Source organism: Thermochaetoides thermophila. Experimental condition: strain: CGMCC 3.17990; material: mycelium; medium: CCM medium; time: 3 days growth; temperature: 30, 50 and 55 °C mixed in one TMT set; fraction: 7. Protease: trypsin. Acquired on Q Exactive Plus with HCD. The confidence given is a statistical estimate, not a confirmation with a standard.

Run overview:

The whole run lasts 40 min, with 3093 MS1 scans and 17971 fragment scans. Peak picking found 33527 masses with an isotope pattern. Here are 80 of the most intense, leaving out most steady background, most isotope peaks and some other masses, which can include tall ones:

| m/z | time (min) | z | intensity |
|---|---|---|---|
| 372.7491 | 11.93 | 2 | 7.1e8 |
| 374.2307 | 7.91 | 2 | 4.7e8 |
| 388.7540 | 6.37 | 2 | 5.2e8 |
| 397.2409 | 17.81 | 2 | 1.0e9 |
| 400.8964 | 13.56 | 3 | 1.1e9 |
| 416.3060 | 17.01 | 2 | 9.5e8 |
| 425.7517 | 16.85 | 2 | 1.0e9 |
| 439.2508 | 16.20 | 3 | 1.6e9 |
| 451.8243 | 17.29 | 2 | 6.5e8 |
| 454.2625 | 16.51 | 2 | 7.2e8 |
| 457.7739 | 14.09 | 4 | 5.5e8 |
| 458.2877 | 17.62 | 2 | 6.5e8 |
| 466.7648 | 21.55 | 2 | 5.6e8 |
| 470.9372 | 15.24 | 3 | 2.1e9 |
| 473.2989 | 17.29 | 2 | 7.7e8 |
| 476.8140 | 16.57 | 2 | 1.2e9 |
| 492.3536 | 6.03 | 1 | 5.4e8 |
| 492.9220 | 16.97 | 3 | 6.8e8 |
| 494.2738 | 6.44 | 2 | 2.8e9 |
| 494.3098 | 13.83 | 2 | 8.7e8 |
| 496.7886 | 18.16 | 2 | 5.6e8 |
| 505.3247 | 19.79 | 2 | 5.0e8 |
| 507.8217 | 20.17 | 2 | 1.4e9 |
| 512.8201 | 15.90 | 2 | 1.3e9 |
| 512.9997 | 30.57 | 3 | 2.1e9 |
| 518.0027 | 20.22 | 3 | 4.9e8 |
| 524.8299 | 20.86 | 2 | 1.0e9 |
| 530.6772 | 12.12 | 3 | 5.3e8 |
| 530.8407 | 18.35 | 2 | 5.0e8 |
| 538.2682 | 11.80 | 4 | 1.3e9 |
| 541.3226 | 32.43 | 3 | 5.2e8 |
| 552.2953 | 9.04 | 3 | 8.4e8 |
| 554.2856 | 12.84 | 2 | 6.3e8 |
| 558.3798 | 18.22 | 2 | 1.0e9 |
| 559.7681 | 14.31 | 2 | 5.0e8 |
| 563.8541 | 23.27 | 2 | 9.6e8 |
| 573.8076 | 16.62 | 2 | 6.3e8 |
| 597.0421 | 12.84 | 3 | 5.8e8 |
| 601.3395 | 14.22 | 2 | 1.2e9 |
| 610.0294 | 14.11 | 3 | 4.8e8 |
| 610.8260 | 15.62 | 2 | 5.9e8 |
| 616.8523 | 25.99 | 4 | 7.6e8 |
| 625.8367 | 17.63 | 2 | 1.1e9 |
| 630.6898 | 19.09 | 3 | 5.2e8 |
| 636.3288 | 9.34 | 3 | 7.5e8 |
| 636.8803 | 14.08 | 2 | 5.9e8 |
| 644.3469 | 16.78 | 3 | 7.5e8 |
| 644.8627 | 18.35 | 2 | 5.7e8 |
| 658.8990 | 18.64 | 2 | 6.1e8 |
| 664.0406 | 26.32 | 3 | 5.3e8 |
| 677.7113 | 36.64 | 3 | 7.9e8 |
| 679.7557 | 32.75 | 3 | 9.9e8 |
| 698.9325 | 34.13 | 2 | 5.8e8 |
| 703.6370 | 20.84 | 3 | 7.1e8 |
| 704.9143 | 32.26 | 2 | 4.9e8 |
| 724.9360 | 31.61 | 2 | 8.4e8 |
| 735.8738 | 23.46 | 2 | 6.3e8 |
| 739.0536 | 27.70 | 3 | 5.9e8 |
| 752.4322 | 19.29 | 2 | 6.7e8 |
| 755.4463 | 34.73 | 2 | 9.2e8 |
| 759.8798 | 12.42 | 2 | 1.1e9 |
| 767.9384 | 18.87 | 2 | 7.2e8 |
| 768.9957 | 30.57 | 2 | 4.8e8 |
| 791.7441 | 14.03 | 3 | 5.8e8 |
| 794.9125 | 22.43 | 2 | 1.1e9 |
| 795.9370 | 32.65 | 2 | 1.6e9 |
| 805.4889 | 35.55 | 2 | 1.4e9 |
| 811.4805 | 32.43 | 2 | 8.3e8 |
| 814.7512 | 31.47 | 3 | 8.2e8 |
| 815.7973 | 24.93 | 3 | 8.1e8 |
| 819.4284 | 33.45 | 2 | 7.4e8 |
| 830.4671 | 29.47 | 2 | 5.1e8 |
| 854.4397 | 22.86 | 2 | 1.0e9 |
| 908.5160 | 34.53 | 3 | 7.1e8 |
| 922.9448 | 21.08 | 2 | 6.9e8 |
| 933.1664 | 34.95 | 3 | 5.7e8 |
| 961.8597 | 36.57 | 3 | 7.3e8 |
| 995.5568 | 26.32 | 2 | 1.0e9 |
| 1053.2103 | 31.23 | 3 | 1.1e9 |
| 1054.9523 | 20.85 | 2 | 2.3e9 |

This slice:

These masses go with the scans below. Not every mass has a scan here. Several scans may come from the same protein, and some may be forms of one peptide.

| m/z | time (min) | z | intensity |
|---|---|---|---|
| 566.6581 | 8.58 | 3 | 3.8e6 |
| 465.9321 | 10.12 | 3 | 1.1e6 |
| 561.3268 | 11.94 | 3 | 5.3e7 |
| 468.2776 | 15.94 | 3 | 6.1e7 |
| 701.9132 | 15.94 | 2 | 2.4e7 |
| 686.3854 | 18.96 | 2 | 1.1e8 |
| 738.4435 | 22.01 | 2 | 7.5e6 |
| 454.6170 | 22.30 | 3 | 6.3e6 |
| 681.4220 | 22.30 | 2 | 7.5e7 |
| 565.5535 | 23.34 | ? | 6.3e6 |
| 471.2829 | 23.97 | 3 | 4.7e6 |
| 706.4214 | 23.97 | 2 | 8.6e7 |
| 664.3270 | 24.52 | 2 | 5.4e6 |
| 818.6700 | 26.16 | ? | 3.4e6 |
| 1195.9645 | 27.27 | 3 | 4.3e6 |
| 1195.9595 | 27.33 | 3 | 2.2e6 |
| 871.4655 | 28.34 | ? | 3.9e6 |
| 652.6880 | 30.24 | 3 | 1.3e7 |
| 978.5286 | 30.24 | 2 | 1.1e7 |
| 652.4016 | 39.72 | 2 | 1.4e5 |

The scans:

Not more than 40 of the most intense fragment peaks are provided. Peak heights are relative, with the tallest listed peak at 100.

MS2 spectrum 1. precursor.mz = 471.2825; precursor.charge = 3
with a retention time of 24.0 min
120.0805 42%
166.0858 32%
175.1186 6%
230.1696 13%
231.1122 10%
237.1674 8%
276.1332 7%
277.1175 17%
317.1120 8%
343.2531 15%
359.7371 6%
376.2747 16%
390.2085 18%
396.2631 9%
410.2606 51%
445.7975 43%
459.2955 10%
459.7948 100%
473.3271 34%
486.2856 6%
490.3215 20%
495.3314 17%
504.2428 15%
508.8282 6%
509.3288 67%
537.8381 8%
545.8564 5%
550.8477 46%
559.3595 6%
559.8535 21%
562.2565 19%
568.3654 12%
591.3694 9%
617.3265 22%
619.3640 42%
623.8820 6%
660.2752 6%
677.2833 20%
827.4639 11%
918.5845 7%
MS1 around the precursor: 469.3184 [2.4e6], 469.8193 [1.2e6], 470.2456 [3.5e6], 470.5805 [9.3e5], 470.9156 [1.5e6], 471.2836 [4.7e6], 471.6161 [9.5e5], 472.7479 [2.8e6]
Annotation: y1 +F 166.0858, b2^2 +[+229.1629]-K[+229.1629]M 359.7371, b3^2 +T 410.2606, b4 +V 918.5845, b4^2 459.7948, b5^2 +V 509.3288, b6^2 +T 559.8535, b7^2 +Q 623.8820, y2-H2O 276.1332, y2-NH3 277.1175, b6-H2O^2 550.8477, imm(F) 120.0805, intact tag 230.1696
Peptide: [+229.1629]-K[+229.1629]MTVVTQF (confidence 0.99)
Protein: Glucanase (CTHT_0031000, G0S477, Chaetomium thermophilum)

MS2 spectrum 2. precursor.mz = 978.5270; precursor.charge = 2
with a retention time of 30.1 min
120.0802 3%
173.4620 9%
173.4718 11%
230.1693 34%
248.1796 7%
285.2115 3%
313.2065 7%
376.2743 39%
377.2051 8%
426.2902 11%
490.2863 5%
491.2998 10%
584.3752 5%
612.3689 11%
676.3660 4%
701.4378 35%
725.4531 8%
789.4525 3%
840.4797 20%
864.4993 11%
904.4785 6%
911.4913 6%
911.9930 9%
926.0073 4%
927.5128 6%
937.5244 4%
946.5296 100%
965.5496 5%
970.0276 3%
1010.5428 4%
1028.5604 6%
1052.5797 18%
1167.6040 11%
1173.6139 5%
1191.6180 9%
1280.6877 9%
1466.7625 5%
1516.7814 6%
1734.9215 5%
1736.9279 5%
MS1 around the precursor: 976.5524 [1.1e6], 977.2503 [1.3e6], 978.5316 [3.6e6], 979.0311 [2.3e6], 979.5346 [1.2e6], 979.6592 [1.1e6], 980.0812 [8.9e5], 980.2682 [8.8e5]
Annotation: y1 +K[+229.1629] 376.2743, y2 +D 491.2998, y4 +PI 701.4378, y5 +Y 864.4993, y6 +T 965.5496, y7 +S 1052.5797, y8 +D 1167.6040, y9 +L 1280.6877, y10 +W 1466.7625, b1 +[+229.1629]-M[+15.9949] 377.2051, b2 +L 490.2863, b3 +W 676.3660, b4 +L 789.4525, b5 +D 904.4785, b2-CH4SO 426.2902, b3-CH4SO 612.3689, b4-CH4SO 725.4531, b5-CH4SO 840.4797, b6-CH4SO 927.5128, b7-CH4SO 1028.5604, b8-CH4SO 1191.6180, b11-CH4SO 1516.7814, prec-CH4SO^2 946.5296, intact tag 230.1693
Peptide: [+229.1629]-M[+15.9949]LWLDSTYPIDK[+229.1629] (confidence 0.99)
Protein: Glucanase (CTHT_0031000, G0S477, Chaetomium thermophilum)

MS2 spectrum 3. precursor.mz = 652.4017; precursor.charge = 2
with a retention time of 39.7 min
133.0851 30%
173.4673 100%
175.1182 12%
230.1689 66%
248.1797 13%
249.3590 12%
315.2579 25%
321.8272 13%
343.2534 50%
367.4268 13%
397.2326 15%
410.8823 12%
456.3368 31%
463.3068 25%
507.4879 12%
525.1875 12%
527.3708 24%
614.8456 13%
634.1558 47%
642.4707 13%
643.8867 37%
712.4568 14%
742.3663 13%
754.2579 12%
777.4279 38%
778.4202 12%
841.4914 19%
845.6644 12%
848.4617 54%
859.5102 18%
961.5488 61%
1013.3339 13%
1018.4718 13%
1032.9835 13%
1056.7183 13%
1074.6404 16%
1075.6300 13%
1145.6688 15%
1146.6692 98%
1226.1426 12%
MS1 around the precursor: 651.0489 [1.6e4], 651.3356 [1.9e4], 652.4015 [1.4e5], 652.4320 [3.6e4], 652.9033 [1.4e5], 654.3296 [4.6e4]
Annotation: y2 +SK[+229.1629] 463.3068, y5 +NAE 777.4279, y6 +A 848.4617, y7 +I 961.5488, b1 +[+229.1629]-I 343.2534, b2 +I 456.3368, b3 +A 527.3708, b5 +NA 712.4568, b6 +E 841.4914, a1 315.2579, prec-NH3^2 643.8867, intact tag 230.1689
Peptide: [+229.1629]-IIANAESK[+229.1629] (confidence 0.98)
Protein: Glucanase (CTHT_0031000, G0S477, Chaetomium thermophilum)

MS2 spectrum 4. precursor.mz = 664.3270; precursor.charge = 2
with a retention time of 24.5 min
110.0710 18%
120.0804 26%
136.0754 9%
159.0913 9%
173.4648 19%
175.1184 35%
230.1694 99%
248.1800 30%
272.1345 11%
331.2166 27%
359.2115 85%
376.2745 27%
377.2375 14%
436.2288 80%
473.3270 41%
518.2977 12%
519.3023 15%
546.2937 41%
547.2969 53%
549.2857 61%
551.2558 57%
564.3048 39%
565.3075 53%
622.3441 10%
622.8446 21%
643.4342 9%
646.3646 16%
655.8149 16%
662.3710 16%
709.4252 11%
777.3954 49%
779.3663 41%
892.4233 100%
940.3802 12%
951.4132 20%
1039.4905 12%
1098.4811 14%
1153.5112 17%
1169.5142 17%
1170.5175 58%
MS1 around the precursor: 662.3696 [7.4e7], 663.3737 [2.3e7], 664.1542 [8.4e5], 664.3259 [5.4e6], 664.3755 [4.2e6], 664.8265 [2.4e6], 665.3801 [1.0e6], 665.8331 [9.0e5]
Annotation: y1 +R 175.1184, y3 +FN 436.2288, y4 +D 551.2558, y6 +ID 779.3663, y8 +GD 951.4132, b1 +[+229.1629]-F 377.2375, b3 +GD 549.2857, b4 +I 662.3710, b5 +D 777.3954, b6 +D 892.4233, b7 +F 1039.4905, y2-NH3 272.1345, prec-NH3^2 655.8149, imm(F) 120.0804, intact tag 230.1694
Peptide: [+229.1629]-FGDIDDFNR (confidence 0.99)
Protein: Glucanase (CTHT_0031000, G0S477, Chaetomium thermophilum)

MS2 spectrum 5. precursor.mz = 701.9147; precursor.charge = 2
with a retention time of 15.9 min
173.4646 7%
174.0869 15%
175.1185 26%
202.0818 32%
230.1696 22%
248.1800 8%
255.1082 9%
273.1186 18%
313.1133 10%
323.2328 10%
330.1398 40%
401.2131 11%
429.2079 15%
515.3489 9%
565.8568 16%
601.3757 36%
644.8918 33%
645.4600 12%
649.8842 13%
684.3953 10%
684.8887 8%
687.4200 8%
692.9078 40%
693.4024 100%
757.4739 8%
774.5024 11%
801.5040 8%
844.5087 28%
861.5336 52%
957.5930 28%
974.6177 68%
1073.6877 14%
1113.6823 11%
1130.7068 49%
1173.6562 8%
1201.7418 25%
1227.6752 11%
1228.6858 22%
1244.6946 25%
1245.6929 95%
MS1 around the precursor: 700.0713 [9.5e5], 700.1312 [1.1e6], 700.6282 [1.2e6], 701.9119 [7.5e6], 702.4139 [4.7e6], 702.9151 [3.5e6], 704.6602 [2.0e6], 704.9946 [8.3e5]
Annotation: y1 +R 175.1185, y3 +IK[+229.1629] 645.4600, y4 +E 774.5024, y5 +S 861.5336, y6 +L 974.6177, y7 +V 1073.6877, y8 +G 1130.7068, y8^2 565.8568, y9 +A 1201.7418, y9^2 601.3757, y10^2 +S 644.8918, b2 +NS 202.0818, b3 +A 273.1186, b4 +G 330.1398, b5 +V 429.2079, y2-NH3 515.3489, y4-NH3 757.4739, y5-NH3 844.5087, y6-NH3 957.5930, y8-NH3 1113.6823, b3-H2O 255.1082, b4-NH3 313.1133, a2 174.0869, a5 401.2131, prec-H2O^2 692.9078, prec-NH3^2 693.4024, internal SEIK[+229.1629] 687.4200, intact tag 230.1696
Peptide: NSAGVLSEIK[+229.1629]R (confidence 0.99)
Protein: Glucanase (CTHT_0031000, G0S477, Chaetomium thermophilum)

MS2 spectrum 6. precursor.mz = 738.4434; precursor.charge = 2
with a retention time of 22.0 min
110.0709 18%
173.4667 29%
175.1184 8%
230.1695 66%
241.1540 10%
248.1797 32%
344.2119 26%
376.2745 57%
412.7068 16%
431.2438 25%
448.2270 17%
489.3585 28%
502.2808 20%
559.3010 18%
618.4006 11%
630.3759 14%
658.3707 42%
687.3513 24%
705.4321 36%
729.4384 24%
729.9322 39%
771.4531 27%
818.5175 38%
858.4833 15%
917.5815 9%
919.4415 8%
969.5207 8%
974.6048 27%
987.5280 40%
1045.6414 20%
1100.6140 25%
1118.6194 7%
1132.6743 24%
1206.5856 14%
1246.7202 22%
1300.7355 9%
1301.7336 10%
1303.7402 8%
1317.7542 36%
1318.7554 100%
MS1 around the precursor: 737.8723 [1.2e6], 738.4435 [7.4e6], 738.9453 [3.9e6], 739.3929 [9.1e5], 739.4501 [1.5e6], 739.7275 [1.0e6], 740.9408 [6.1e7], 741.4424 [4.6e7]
Annotation: y1 +K[+229.1629] 376.2745, y2 +I 489.3585, y3 +E 618.4006, y4 +S 705.4321, y5 +L 818.5175, y6 +V 917.5815, y7 +G 974.6048, y8 +A 1045.6414, y9 +S 1132.6743, b1 +[+229.1629]-N 344.2119, b2 +S 431.2438, b3 +A 502.2808, b4 +G 559.3010, b5 +V 658.3707, b6 +L 771.4531, b7 +S 858.4833, b8 +E 987.5280, b9 +I 1100.6140, b8-H2O 969.5207, a5 630.3759, prec-H2O^2 729.4384, prec-NH3^2 729.9322, intact tag 230.1695
Peptide: [+229.1629]-NSAGVLSEIK[+229.1629] (confidence 0.99)
Protein: Glucanase (CTHT_0031000, G0S477, Chaetomium thermophilum)

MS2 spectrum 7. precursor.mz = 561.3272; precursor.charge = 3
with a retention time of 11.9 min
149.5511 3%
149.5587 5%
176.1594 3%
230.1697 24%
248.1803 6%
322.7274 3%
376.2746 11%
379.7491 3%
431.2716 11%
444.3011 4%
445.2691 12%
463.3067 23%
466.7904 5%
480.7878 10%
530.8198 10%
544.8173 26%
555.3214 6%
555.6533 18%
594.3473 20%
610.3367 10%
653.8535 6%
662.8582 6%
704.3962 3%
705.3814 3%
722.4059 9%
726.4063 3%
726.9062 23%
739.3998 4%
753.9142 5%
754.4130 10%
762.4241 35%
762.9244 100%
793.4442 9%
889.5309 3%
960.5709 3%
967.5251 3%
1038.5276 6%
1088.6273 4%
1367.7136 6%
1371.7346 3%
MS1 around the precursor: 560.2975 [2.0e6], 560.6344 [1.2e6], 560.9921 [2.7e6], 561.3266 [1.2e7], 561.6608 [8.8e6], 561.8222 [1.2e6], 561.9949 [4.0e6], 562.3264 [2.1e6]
Annotation: y1 +K[+229.1629] 376.2746, y2 +S 463.3067, y3 +M 594.3473, y4 +Q 722.4059, y5 +A 793.4442, y7 +GM[+57.0215] 1038.5276, b2^2 +[+229.1629]-K[+229.1629]G 322.7274, b4 +GM[+57.0215] 889.5309, b4^2 445.2691, b5 +A 960.5709, b5^2 480.7878, b6 +Q 1088.6273, b6^2 544.8173, b7^2 +M 610.3367, b8^2 +S 653.8535, y4-H2O 704.3962, y4-NH3 705.3814, prec-H2O^3 555.3214, prec-NH3^3 555.6533, intact tag 230.1697
Peptide: [+229.1629]-K[+229.1629]GGM[+57.0215]AQMSK[+229.1629] (confidence 0.40)
Protein: Glucanase (CTHT_0031000, G0S477, Chaetomium thermophilum), if the peptide is right

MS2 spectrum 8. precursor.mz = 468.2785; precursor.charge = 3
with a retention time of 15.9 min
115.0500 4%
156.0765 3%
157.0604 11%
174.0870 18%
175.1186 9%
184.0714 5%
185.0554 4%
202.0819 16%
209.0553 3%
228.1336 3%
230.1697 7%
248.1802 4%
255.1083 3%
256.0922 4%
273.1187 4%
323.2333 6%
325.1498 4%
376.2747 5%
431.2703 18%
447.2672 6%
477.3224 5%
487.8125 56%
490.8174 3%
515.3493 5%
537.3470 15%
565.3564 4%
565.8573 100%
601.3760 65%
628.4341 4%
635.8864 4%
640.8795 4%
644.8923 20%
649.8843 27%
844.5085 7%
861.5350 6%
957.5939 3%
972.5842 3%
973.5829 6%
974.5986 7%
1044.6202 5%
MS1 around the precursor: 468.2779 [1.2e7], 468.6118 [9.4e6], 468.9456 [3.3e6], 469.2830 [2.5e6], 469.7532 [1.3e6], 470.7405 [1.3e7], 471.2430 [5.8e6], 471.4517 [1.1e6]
The same neutral mass as scan 5, at another charge and at about the same time. The peaks in common include scan 5's b2, b3, y1, y5, y8^2, y9^2 and y10^2.
Annotation: y1 +R 175.1186, y3^2 +IK[+229.1629] 323.2333, y5 +SE 861.5350, y5^2 431.2703, y6^2 +L 487.8125, y7^2 +V 537.3470, y8^2 +G 565.8573, y9^2 +A 601.3760, y10^2 +S 644.8923, b2 +NS 202.0819, b3 +A 273.1187, y2-NH3 515.3493, y3-NH3 628.4341, y5-NH3 844.5085, y6-NH3 957.5939, y10-H2O^2 635.8864, b2-H2O 184.0714, b2-NH3 185.0554, b3-H2O 255.1083, b3-NH3 256.0922, a2 174.0870, internal AGV 228.1336, intact tag 230.1697
Peptide: NSAGVLSEIK[+229.1629]R (confidence 0.99)
Protein: Glucanase (CTHT_0031000, G0S477, Chaetomium thermophilum)

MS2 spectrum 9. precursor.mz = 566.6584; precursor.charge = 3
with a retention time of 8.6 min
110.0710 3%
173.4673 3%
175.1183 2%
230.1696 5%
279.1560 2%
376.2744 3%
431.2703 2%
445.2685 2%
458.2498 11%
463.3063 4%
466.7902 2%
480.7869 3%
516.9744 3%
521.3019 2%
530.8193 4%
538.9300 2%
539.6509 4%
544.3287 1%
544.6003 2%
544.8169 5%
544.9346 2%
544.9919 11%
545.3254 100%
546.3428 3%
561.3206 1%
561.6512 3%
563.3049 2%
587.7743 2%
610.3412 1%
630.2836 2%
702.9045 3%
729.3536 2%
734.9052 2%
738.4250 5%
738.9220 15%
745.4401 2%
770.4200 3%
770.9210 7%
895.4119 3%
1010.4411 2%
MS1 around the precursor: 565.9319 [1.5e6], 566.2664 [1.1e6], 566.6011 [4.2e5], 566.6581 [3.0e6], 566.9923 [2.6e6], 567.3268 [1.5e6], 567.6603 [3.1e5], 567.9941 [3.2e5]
Annotation: y1 +K[+229.1629] 376.2744, y2 +S 463.3063, y3 +M[+15.9949] 610.3412, b4^2 445.2685, b5^2 +A 480.7869, b6^2 +Q 544.8169, y3-CH4SO 546.3428, y5-CH4SO 745.4401, prec-CH4SO^3 545.3254, intact tag 230.1696
Peptide: [+229.1629]-K[+229.1629]GGM[+57.0215]AQM[+15.9949]SK[+229.1629] (confidence 0.40)
Protein: Glucanase (CTHT_0031000, G0S477, Chaetomium thermophilum), if the peptide is right

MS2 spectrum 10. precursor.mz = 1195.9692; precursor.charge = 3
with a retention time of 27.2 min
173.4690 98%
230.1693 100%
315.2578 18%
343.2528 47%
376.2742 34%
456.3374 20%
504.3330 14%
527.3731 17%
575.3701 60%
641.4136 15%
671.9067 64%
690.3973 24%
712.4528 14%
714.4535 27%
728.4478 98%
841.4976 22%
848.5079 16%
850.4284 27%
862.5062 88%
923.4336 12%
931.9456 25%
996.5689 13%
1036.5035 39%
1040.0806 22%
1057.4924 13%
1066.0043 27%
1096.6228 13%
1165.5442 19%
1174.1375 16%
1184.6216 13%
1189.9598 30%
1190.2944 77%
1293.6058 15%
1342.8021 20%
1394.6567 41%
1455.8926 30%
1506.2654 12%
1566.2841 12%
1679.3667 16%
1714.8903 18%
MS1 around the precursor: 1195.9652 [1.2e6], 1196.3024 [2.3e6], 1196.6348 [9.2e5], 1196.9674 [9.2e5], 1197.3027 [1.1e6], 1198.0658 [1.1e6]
Annotation: y1 +K[+229.1629] 376.2742, y2 +Q 504.3330, y3 +A 575.3701, y4 +D 690.3973, y5 +C[+57.0215] 850.4284, y6 +W 1036.5035, y7 +E 1165.5442, y8 +Q 1293.6058, y9 +T 1394.6567, y14^2 931.9456, y17^2 +PGN 1066.0043, b1 +[+229.1629]-I 343.2528, b2 +I 456.3374, b3 +A 527.3731, b4 +N 641.4136, b5 +A 712.4528, b8 +E[+57.0215]SK[+229.1629] 1342.8021, b8^2 671.9067, b9 +I 1455.8926, b9^2 728.4478, b12^2 +PGN 862.5062, b15^2 +PGN 996.5689, b16^2 +S 1040.0806, b17^2 +I 1096.6228, b23^2 1506.2654, y14-NH3^2 923.4336, y17-NH3^2 1057.4924, a1 315.2578, prec-H2O^3 1189.9598, prec-NH3^3 1190.2944, intact tag 230.1693
Peptide: [+229.1629]-IIANAE[+57.0215]SK[+229.1629]IPGNPGNSITQEWC[+57.0215]DAQK[+229.1629] (confidence 0.45)
Protein: Glucanase (CTHT_0031000, G0S477, Chaetomium thermophilum), if the peptide is right

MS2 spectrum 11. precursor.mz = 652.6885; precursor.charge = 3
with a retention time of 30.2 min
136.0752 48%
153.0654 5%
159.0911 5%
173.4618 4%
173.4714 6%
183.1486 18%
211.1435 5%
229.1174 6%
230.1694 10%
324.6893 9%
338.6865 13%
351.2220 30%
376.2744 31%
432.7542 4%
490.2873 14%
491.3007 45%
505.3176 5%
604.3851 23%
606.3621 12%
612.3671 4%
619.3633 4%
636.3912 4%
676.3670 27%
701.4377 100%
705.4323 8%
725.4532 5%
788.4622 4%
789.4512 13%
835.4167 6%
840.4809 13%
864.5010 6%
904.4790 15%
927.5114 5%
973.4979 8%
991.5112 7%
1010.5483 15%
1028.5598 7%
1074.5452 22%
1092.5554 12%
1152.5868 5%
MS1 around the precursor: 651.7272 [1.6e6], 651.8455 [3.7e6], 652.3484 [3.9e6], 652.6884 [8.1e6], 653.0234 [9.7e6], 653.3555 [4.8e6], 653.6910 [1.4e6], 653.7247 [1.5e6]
Same neutral mass as scan 2, at another charge and at about the same time. The peaks in common include scan 2's b2, b3, b4, b5, y1, y2, y4 and y5.
Annotation: y1 +K[+229.1629] 376.2744, y2 +D 491.3007, y3 +I 604.3851, y4 +P 701.4377, y4^2 351.2220, y5 +Y 864.5010, y5^2 432.7542, b2 +[+229.1629]-M[+15.9949]L 490.2873, b3 +W 676.3670, b4 +L 789.4512, b5 +D 904.4790, b6 +S 991.5112, b7 +T 1092.5554, b3-CH4SO 612.3671, b4-CH4SO 725.4532, b5-CH4SO 840.4809, b6-CH4SO 927.5114, b6-H2O 973.4979, b7-CH4SO 1028.5598, b7-H2O 1074.5452, internal PI-CO 183.1486, internal PI 211.1435, internal LD 229.1174, imm(Y) 136.0752, imm(W) 159.0911, intact tag 230.1694
Peptide: [+229.1629]-M[+15.9949]LWLDSTYPIDK[+229.1629] (confidence 0.99)
Protein: Glucanase (CTHT_0031000, G0S477, Chaetomium thermophilum)

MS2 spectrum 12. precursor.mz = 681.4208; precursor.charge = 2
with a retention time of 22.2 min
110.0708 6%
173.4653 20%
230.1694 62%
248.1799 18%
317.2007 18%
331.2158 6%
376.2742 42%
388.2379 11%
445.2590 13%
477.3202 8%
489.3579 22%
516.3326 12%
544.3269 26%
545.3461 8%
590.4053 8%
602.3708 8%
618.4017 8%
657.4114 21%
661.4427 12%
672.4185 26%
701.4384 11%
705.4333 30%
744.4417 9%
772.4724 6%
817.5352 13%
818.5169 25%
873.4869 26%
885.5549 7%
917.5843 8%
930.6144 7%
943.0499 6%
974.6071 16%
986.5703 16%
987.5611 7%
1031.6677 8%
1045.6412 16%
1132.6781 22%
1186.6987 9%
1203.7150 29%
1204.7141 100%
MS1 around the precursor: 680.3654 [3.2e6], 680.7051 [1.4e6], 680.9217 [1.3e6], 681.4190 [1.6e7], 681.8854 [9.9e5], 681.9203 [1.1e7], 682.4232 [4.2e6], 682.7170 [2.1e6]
Compared with scan 6, the neutral mass is about 114.05 Da lighter. The peaks in common include scan 6's y1, y2, y3, y4, y5, y6, y7 and y8. Shifted by that mass: that scan's b2 to 317.2007 (b1 here), b3 to 388.2379 (b2 here), b4 to 445.2590 (b3 here), b5 to 544.3269 (b4 here), b6 to 657.4114 (b5 here).
Annotation: y1 +K[+229.1629] 376.2742, y2 +I 489.3579, y3 +E 618.4017, y4 +S 705.4333, y5 +L 818.5169, y6 +V 917.5843, y7 +G 974.6071, y8 +A 1045.6412, b1 +[+229.1629]-S 317.2007, b2 +A 388.2379, b3 +G 445.2590, b4 +V 544.3269, b5 +L 657.4114, b6 +S 744.4417, b7 +E 873.4869, b8 +I 986.5703, a4 516.3326, prec-H2O^2 672.4185, intact tag 230.1694
Peptide: [+229.1629]-SAGVLSEIK[+229.1629] (confidence 0.99)
Protein: Glucanase (CTHT_0031000, G0S477, Chaetomium thermophilum)

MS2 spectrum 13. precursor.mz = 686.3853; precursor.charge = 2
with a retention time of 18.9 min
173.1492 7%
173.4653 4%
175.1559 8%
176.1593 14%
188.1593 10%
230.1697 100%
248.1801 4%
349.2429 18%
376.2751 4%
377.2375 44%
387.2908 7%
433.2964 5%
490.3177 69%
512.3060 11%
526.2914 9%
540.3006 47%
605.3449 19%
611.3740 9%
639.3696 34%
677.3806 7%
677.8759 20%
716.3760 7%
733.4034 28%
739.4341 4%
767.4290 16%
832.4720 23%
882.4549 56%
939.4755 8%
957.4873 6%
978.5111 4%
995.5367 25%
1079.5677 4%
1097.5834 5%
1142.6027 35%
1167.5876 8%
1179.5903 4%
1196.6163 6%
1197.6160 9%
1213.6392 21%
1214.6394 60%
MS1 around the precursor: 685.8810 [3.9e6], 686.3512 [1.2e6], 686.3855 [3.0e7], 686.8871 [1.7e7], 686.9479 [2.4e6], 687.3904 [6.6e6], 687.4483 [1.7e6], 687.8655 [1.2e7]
Annotation: y1 +K[+229.1629] 376.2751, y2 +G 433.2964, y3 +D[+57.0215] 605.3449, y4 +Q 733.4034, y5 +V 832.4720, y6 +Y 995.5367, b1 +[+229.1629]-F 377.2375, b2 +Y 540.3006, b3 +V 639.3696, b4 +Q 767.4290, b5 +D[+57.0215] 939.4755, y4-NH3 716.3760, y6-NH3 978.5111, a1 349.2429, a2 512.3060, a3 611.3740, a4 739.4341, prec-H2O^2 677.3806, prec-NH3^2 677.8759, intact tag 230.1697
Peptide: [+229.1629]-FYVQD[+57.0215]GK[+229.1629] (confidence 0.40)
Protein: Glucanase (CTHT_0031000, G0S477, Chaetomium thermophilum), if the peptide is right

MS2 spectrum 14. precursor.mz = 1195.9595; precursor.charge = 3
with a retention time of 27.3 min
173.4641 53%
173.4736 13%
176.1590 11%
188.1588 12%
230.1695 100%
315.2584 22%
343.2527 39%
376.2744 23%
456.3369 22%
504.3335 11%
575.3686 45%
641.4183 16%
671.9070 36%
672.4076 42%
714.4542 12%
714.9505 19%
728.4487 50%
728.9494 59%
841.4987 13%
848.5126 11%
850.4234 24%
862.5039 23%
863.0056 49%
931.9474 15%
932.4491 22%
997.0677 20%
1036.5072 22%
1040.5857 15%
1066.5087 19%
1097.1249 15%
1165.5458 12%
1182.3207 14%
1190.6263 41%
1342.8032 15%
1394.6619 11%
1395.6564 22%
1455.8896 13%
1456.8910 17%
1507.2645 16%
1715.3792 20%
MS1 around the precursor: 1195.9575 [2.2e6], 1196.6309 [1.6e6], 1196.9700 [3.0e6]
Annotation: y1 +K[+229.1629] 376.2744, y2 +Q 504.3335, y3 +A 575.3686, y5 +C[+57.0215]D 850.4234, y6 +W 1036.5072, y7 +E 1165.5458, y9 +TQ 1394.6619, y14^2 931.9474, b1 +[+229.1629]-I 343.2527, b2 +I 456.3369, b4 +AN 641.4183, b8 1342.8032, b8^2 671.9070, b9 +I 1455.8896, b9^2 728.4487, b12^2 +PGN 862.5039, a1 315.2584, intact tag 230.1695, b8^2 iso1 672.4076, b9^2 iso1 728.9494, y14^2 iso1 932.4491, b9 iso1 1456.8910
Peptide: [+229.1629]-IIANAE[+57.0215]SK[+229.1629]IPGNPGNSITQEWC[+57.0215]DAQK[+229.1629] (confidence 0.25)
Protein: Glucanase (CTHT_0031000, G0S477, Chaetomium thermophilum), if the peptide is right

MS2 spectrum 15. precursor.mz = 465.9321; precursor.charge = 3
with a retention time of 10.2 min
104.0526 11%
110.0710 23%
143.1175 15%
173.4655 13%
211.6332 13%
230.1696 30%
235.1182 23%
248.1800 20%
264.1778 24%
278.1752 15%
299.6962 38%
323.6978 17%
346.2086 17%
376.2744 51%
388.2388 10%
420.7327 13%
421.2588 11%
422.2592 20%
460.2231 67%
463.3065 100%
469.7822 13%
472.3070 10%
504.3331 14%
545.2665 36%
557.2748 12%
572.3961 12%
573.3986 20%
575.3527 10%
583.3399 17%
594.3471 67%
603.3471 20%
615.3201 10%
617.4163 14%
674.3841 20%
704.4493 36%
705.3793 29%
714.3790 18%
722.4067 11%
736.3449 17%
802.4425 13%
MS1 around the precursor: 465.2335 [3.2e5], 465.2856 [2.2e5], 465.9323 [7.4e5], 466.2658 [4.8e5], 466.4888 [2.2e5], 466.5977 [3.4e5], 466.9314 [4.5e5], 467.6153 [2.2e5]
Annotation: y1 +K[+229.1629] 376.2744, y2 +S 463.3065, y3 +M 594.3471, y4 +Q 722.4067, b3 +K[+229.1629]GG 472.3070, b4 +M 603.3471, b5 +A 674.3841, b6 +Q 802.4425, y4-NH3 705.3793, a4 575.3527, imm(M) 104.0526, intact tag 230.1696
Peptide: K[+229.1629]GGMAQMSK[+229.1629] (confidence 0.60) / [+229.1629]-KGGMAQMSK[+229.1629] (confidence 0.35)
These differ only in where the modification sits.
Protein: Glucanase (CTHT_0031000, G0S477, Chaetomium thermophilum)

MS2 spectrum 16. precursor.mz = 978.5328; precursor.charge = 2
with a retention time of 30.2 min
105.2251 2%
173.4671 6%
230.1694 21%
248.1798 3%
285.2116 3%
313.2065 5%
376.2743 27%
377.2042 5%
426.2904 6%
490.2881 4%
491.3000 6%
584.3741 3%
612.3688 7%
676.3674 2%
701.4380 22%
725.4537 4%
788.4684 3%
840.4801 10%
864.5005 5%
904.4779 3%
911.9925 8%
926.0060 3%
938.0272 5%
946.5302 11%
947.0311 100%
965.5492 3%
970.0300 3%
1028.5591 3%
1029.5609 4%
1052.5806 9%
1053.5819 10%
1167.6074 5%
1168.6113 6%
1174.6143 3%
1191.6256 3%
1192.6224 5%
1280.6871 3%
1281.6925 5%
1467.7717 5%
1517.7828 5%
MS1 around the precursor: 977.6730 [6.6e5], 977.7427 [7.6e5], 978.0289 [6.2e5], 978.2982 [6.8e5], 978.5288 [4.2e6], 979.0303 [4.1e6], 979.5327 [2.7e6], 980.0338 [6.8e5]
Same neutral mass as scan 11, at another charge and at about the same time. Shared peaks include that scan's b2, b3, b5, y1, y2, y4 and y5.
Annotation: y1 +K[+229.1629] 376.2743, y2 +D 491.3000, y4 +PI 701.4380, y5 +Y 864.5005, y6 +T 965.5492, y7 +S 1052.5806, y8 +D 1167.6074, y9 +L 1280.6871, b1 +[+229.1629]-M[+15.9949] 377.2042, b2 +L 490.2881, b3 +W 676.3674, b5 +LD 904.4779, b2-CH4SO 426.2904, b3-CH4SO 612.3688, b4-CH4SO 725.4537, b5-CH4SO 840.4801, b7-CH4SO 1028.5591, b8-CH4SO 1191.6256, prec-CH4SO^2 946.5302, intact tag 230.1694, y7 iso1 1053.5819, y8 iso1 1168.6113
Peptide: [+229.1629]-M[+15.9949]LWLDSTYPIDK[+229.1629] (confidence 0.99)
Protein: Glucanase (CTHT_0031000, G0S477, Chaetomium thermophilum)

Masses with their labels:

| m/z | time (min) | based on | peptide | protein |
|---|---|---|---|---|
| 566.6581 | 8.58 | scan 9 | [+229.1629]-K[+229.1629]GGM[+57.0215]AQM[+15.9949]SK[+229.1629] (only a guess) | Glucanase (G0S477), if the peptide is right |
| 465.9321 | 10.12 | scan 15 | K[+229.1629]GGMAQMSK[+229.1629] (site uncertain) | Glucanase (G0S477) |
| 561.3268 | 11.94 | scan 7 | [+229.1629]-K[+229.1629]GGM[+57.0215]AQMSK[+229.1629] (only a guess) | Glucanase (G0S477), if the peptide is right |
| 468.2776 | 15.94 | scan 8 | NSAGVLSEIK[+229.1629]R | Glucanase (G0S477) |
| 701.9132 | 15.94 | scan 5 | NSAGVLSEIK[+229.1629]R | Glucanase (G0S477) |
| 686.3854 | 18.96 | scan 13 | [+229.1629]-FYVQD[+57.0215]GK[+229.1629] (only a guess) | Glucanase (G0S477), if the peptide is right |
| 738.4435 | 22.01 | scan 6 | [+229.1629]-NSAGVLSEIK[+229.1629] | Glucanase (G0S477) |
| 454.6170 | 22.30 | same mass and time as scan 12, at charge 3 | [+229.1629]-SAGVLSEIK[+229.1629] | Glucanase (G0S477) |
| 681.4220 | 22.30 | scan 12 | [+229.1629]-SAGVLSEIK[+229.1629] | Glucanase (G0S477) |
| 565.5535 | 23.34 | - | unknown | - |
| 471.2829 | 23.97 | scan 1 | [+229.1629]-K[+229.1629]MTVVTQF | Glucanase (G0S477) |
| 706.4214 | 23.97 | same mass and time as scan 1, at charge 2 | [+229.1629]-K[+229.1629]MTVVTQF | Glucanase (G0S477) |
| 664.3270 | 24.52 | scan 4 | [+229.1629]-FGDIDDFNR | Glucanase (G0S477) |
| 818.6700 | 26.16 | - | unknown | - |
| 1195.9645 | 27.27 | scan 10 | [+229.1629]-IIANAE[+57.0215]SK[+229.1629]IPGNPGNSITQEWC[+57.0215]DAQK[+229.1629] (only a guess) | Glucanase (G0S477), if the peptide is right |
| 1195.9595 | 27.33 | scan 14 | [+229.1629]-IIANAE[+57.0215]SK[+229.1629]IPGNPGNSITQEWC[+57.0215]DAQK[+229.1629] (only a guess) | Glucanase (G0S477), if the peptide is right |
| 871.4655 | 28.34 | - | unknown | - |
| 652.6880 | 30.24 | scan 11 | [+229.1629]-M[+15.9949]LWLDSTYPIDK[+229.1629] | Glucanase (G0S477) |
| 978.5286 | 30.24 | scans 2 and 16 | [+229.1629]-M[+15.9949]LWLDSTYPIDK[+229.1629] | Glucanase (G0S477) |
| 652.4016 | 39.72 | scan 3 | [+229.1629]-IIANAESK[+229.1629] | Glucanase (G0S477) |

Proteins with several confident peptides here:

- Scans 1, 2, 3, 4, 5, 6, 8, 11, 12, 15 and 16: 8 peptides of Glucanase (CTHT_0031000, G0S477, Chaetomium thermophilum). These scans cover residues 304-311, 314-324, 332-339, 360-377 and 397-408 of its 530 residues. Scans 7, 9, 10, 13 and 14 may belong here too.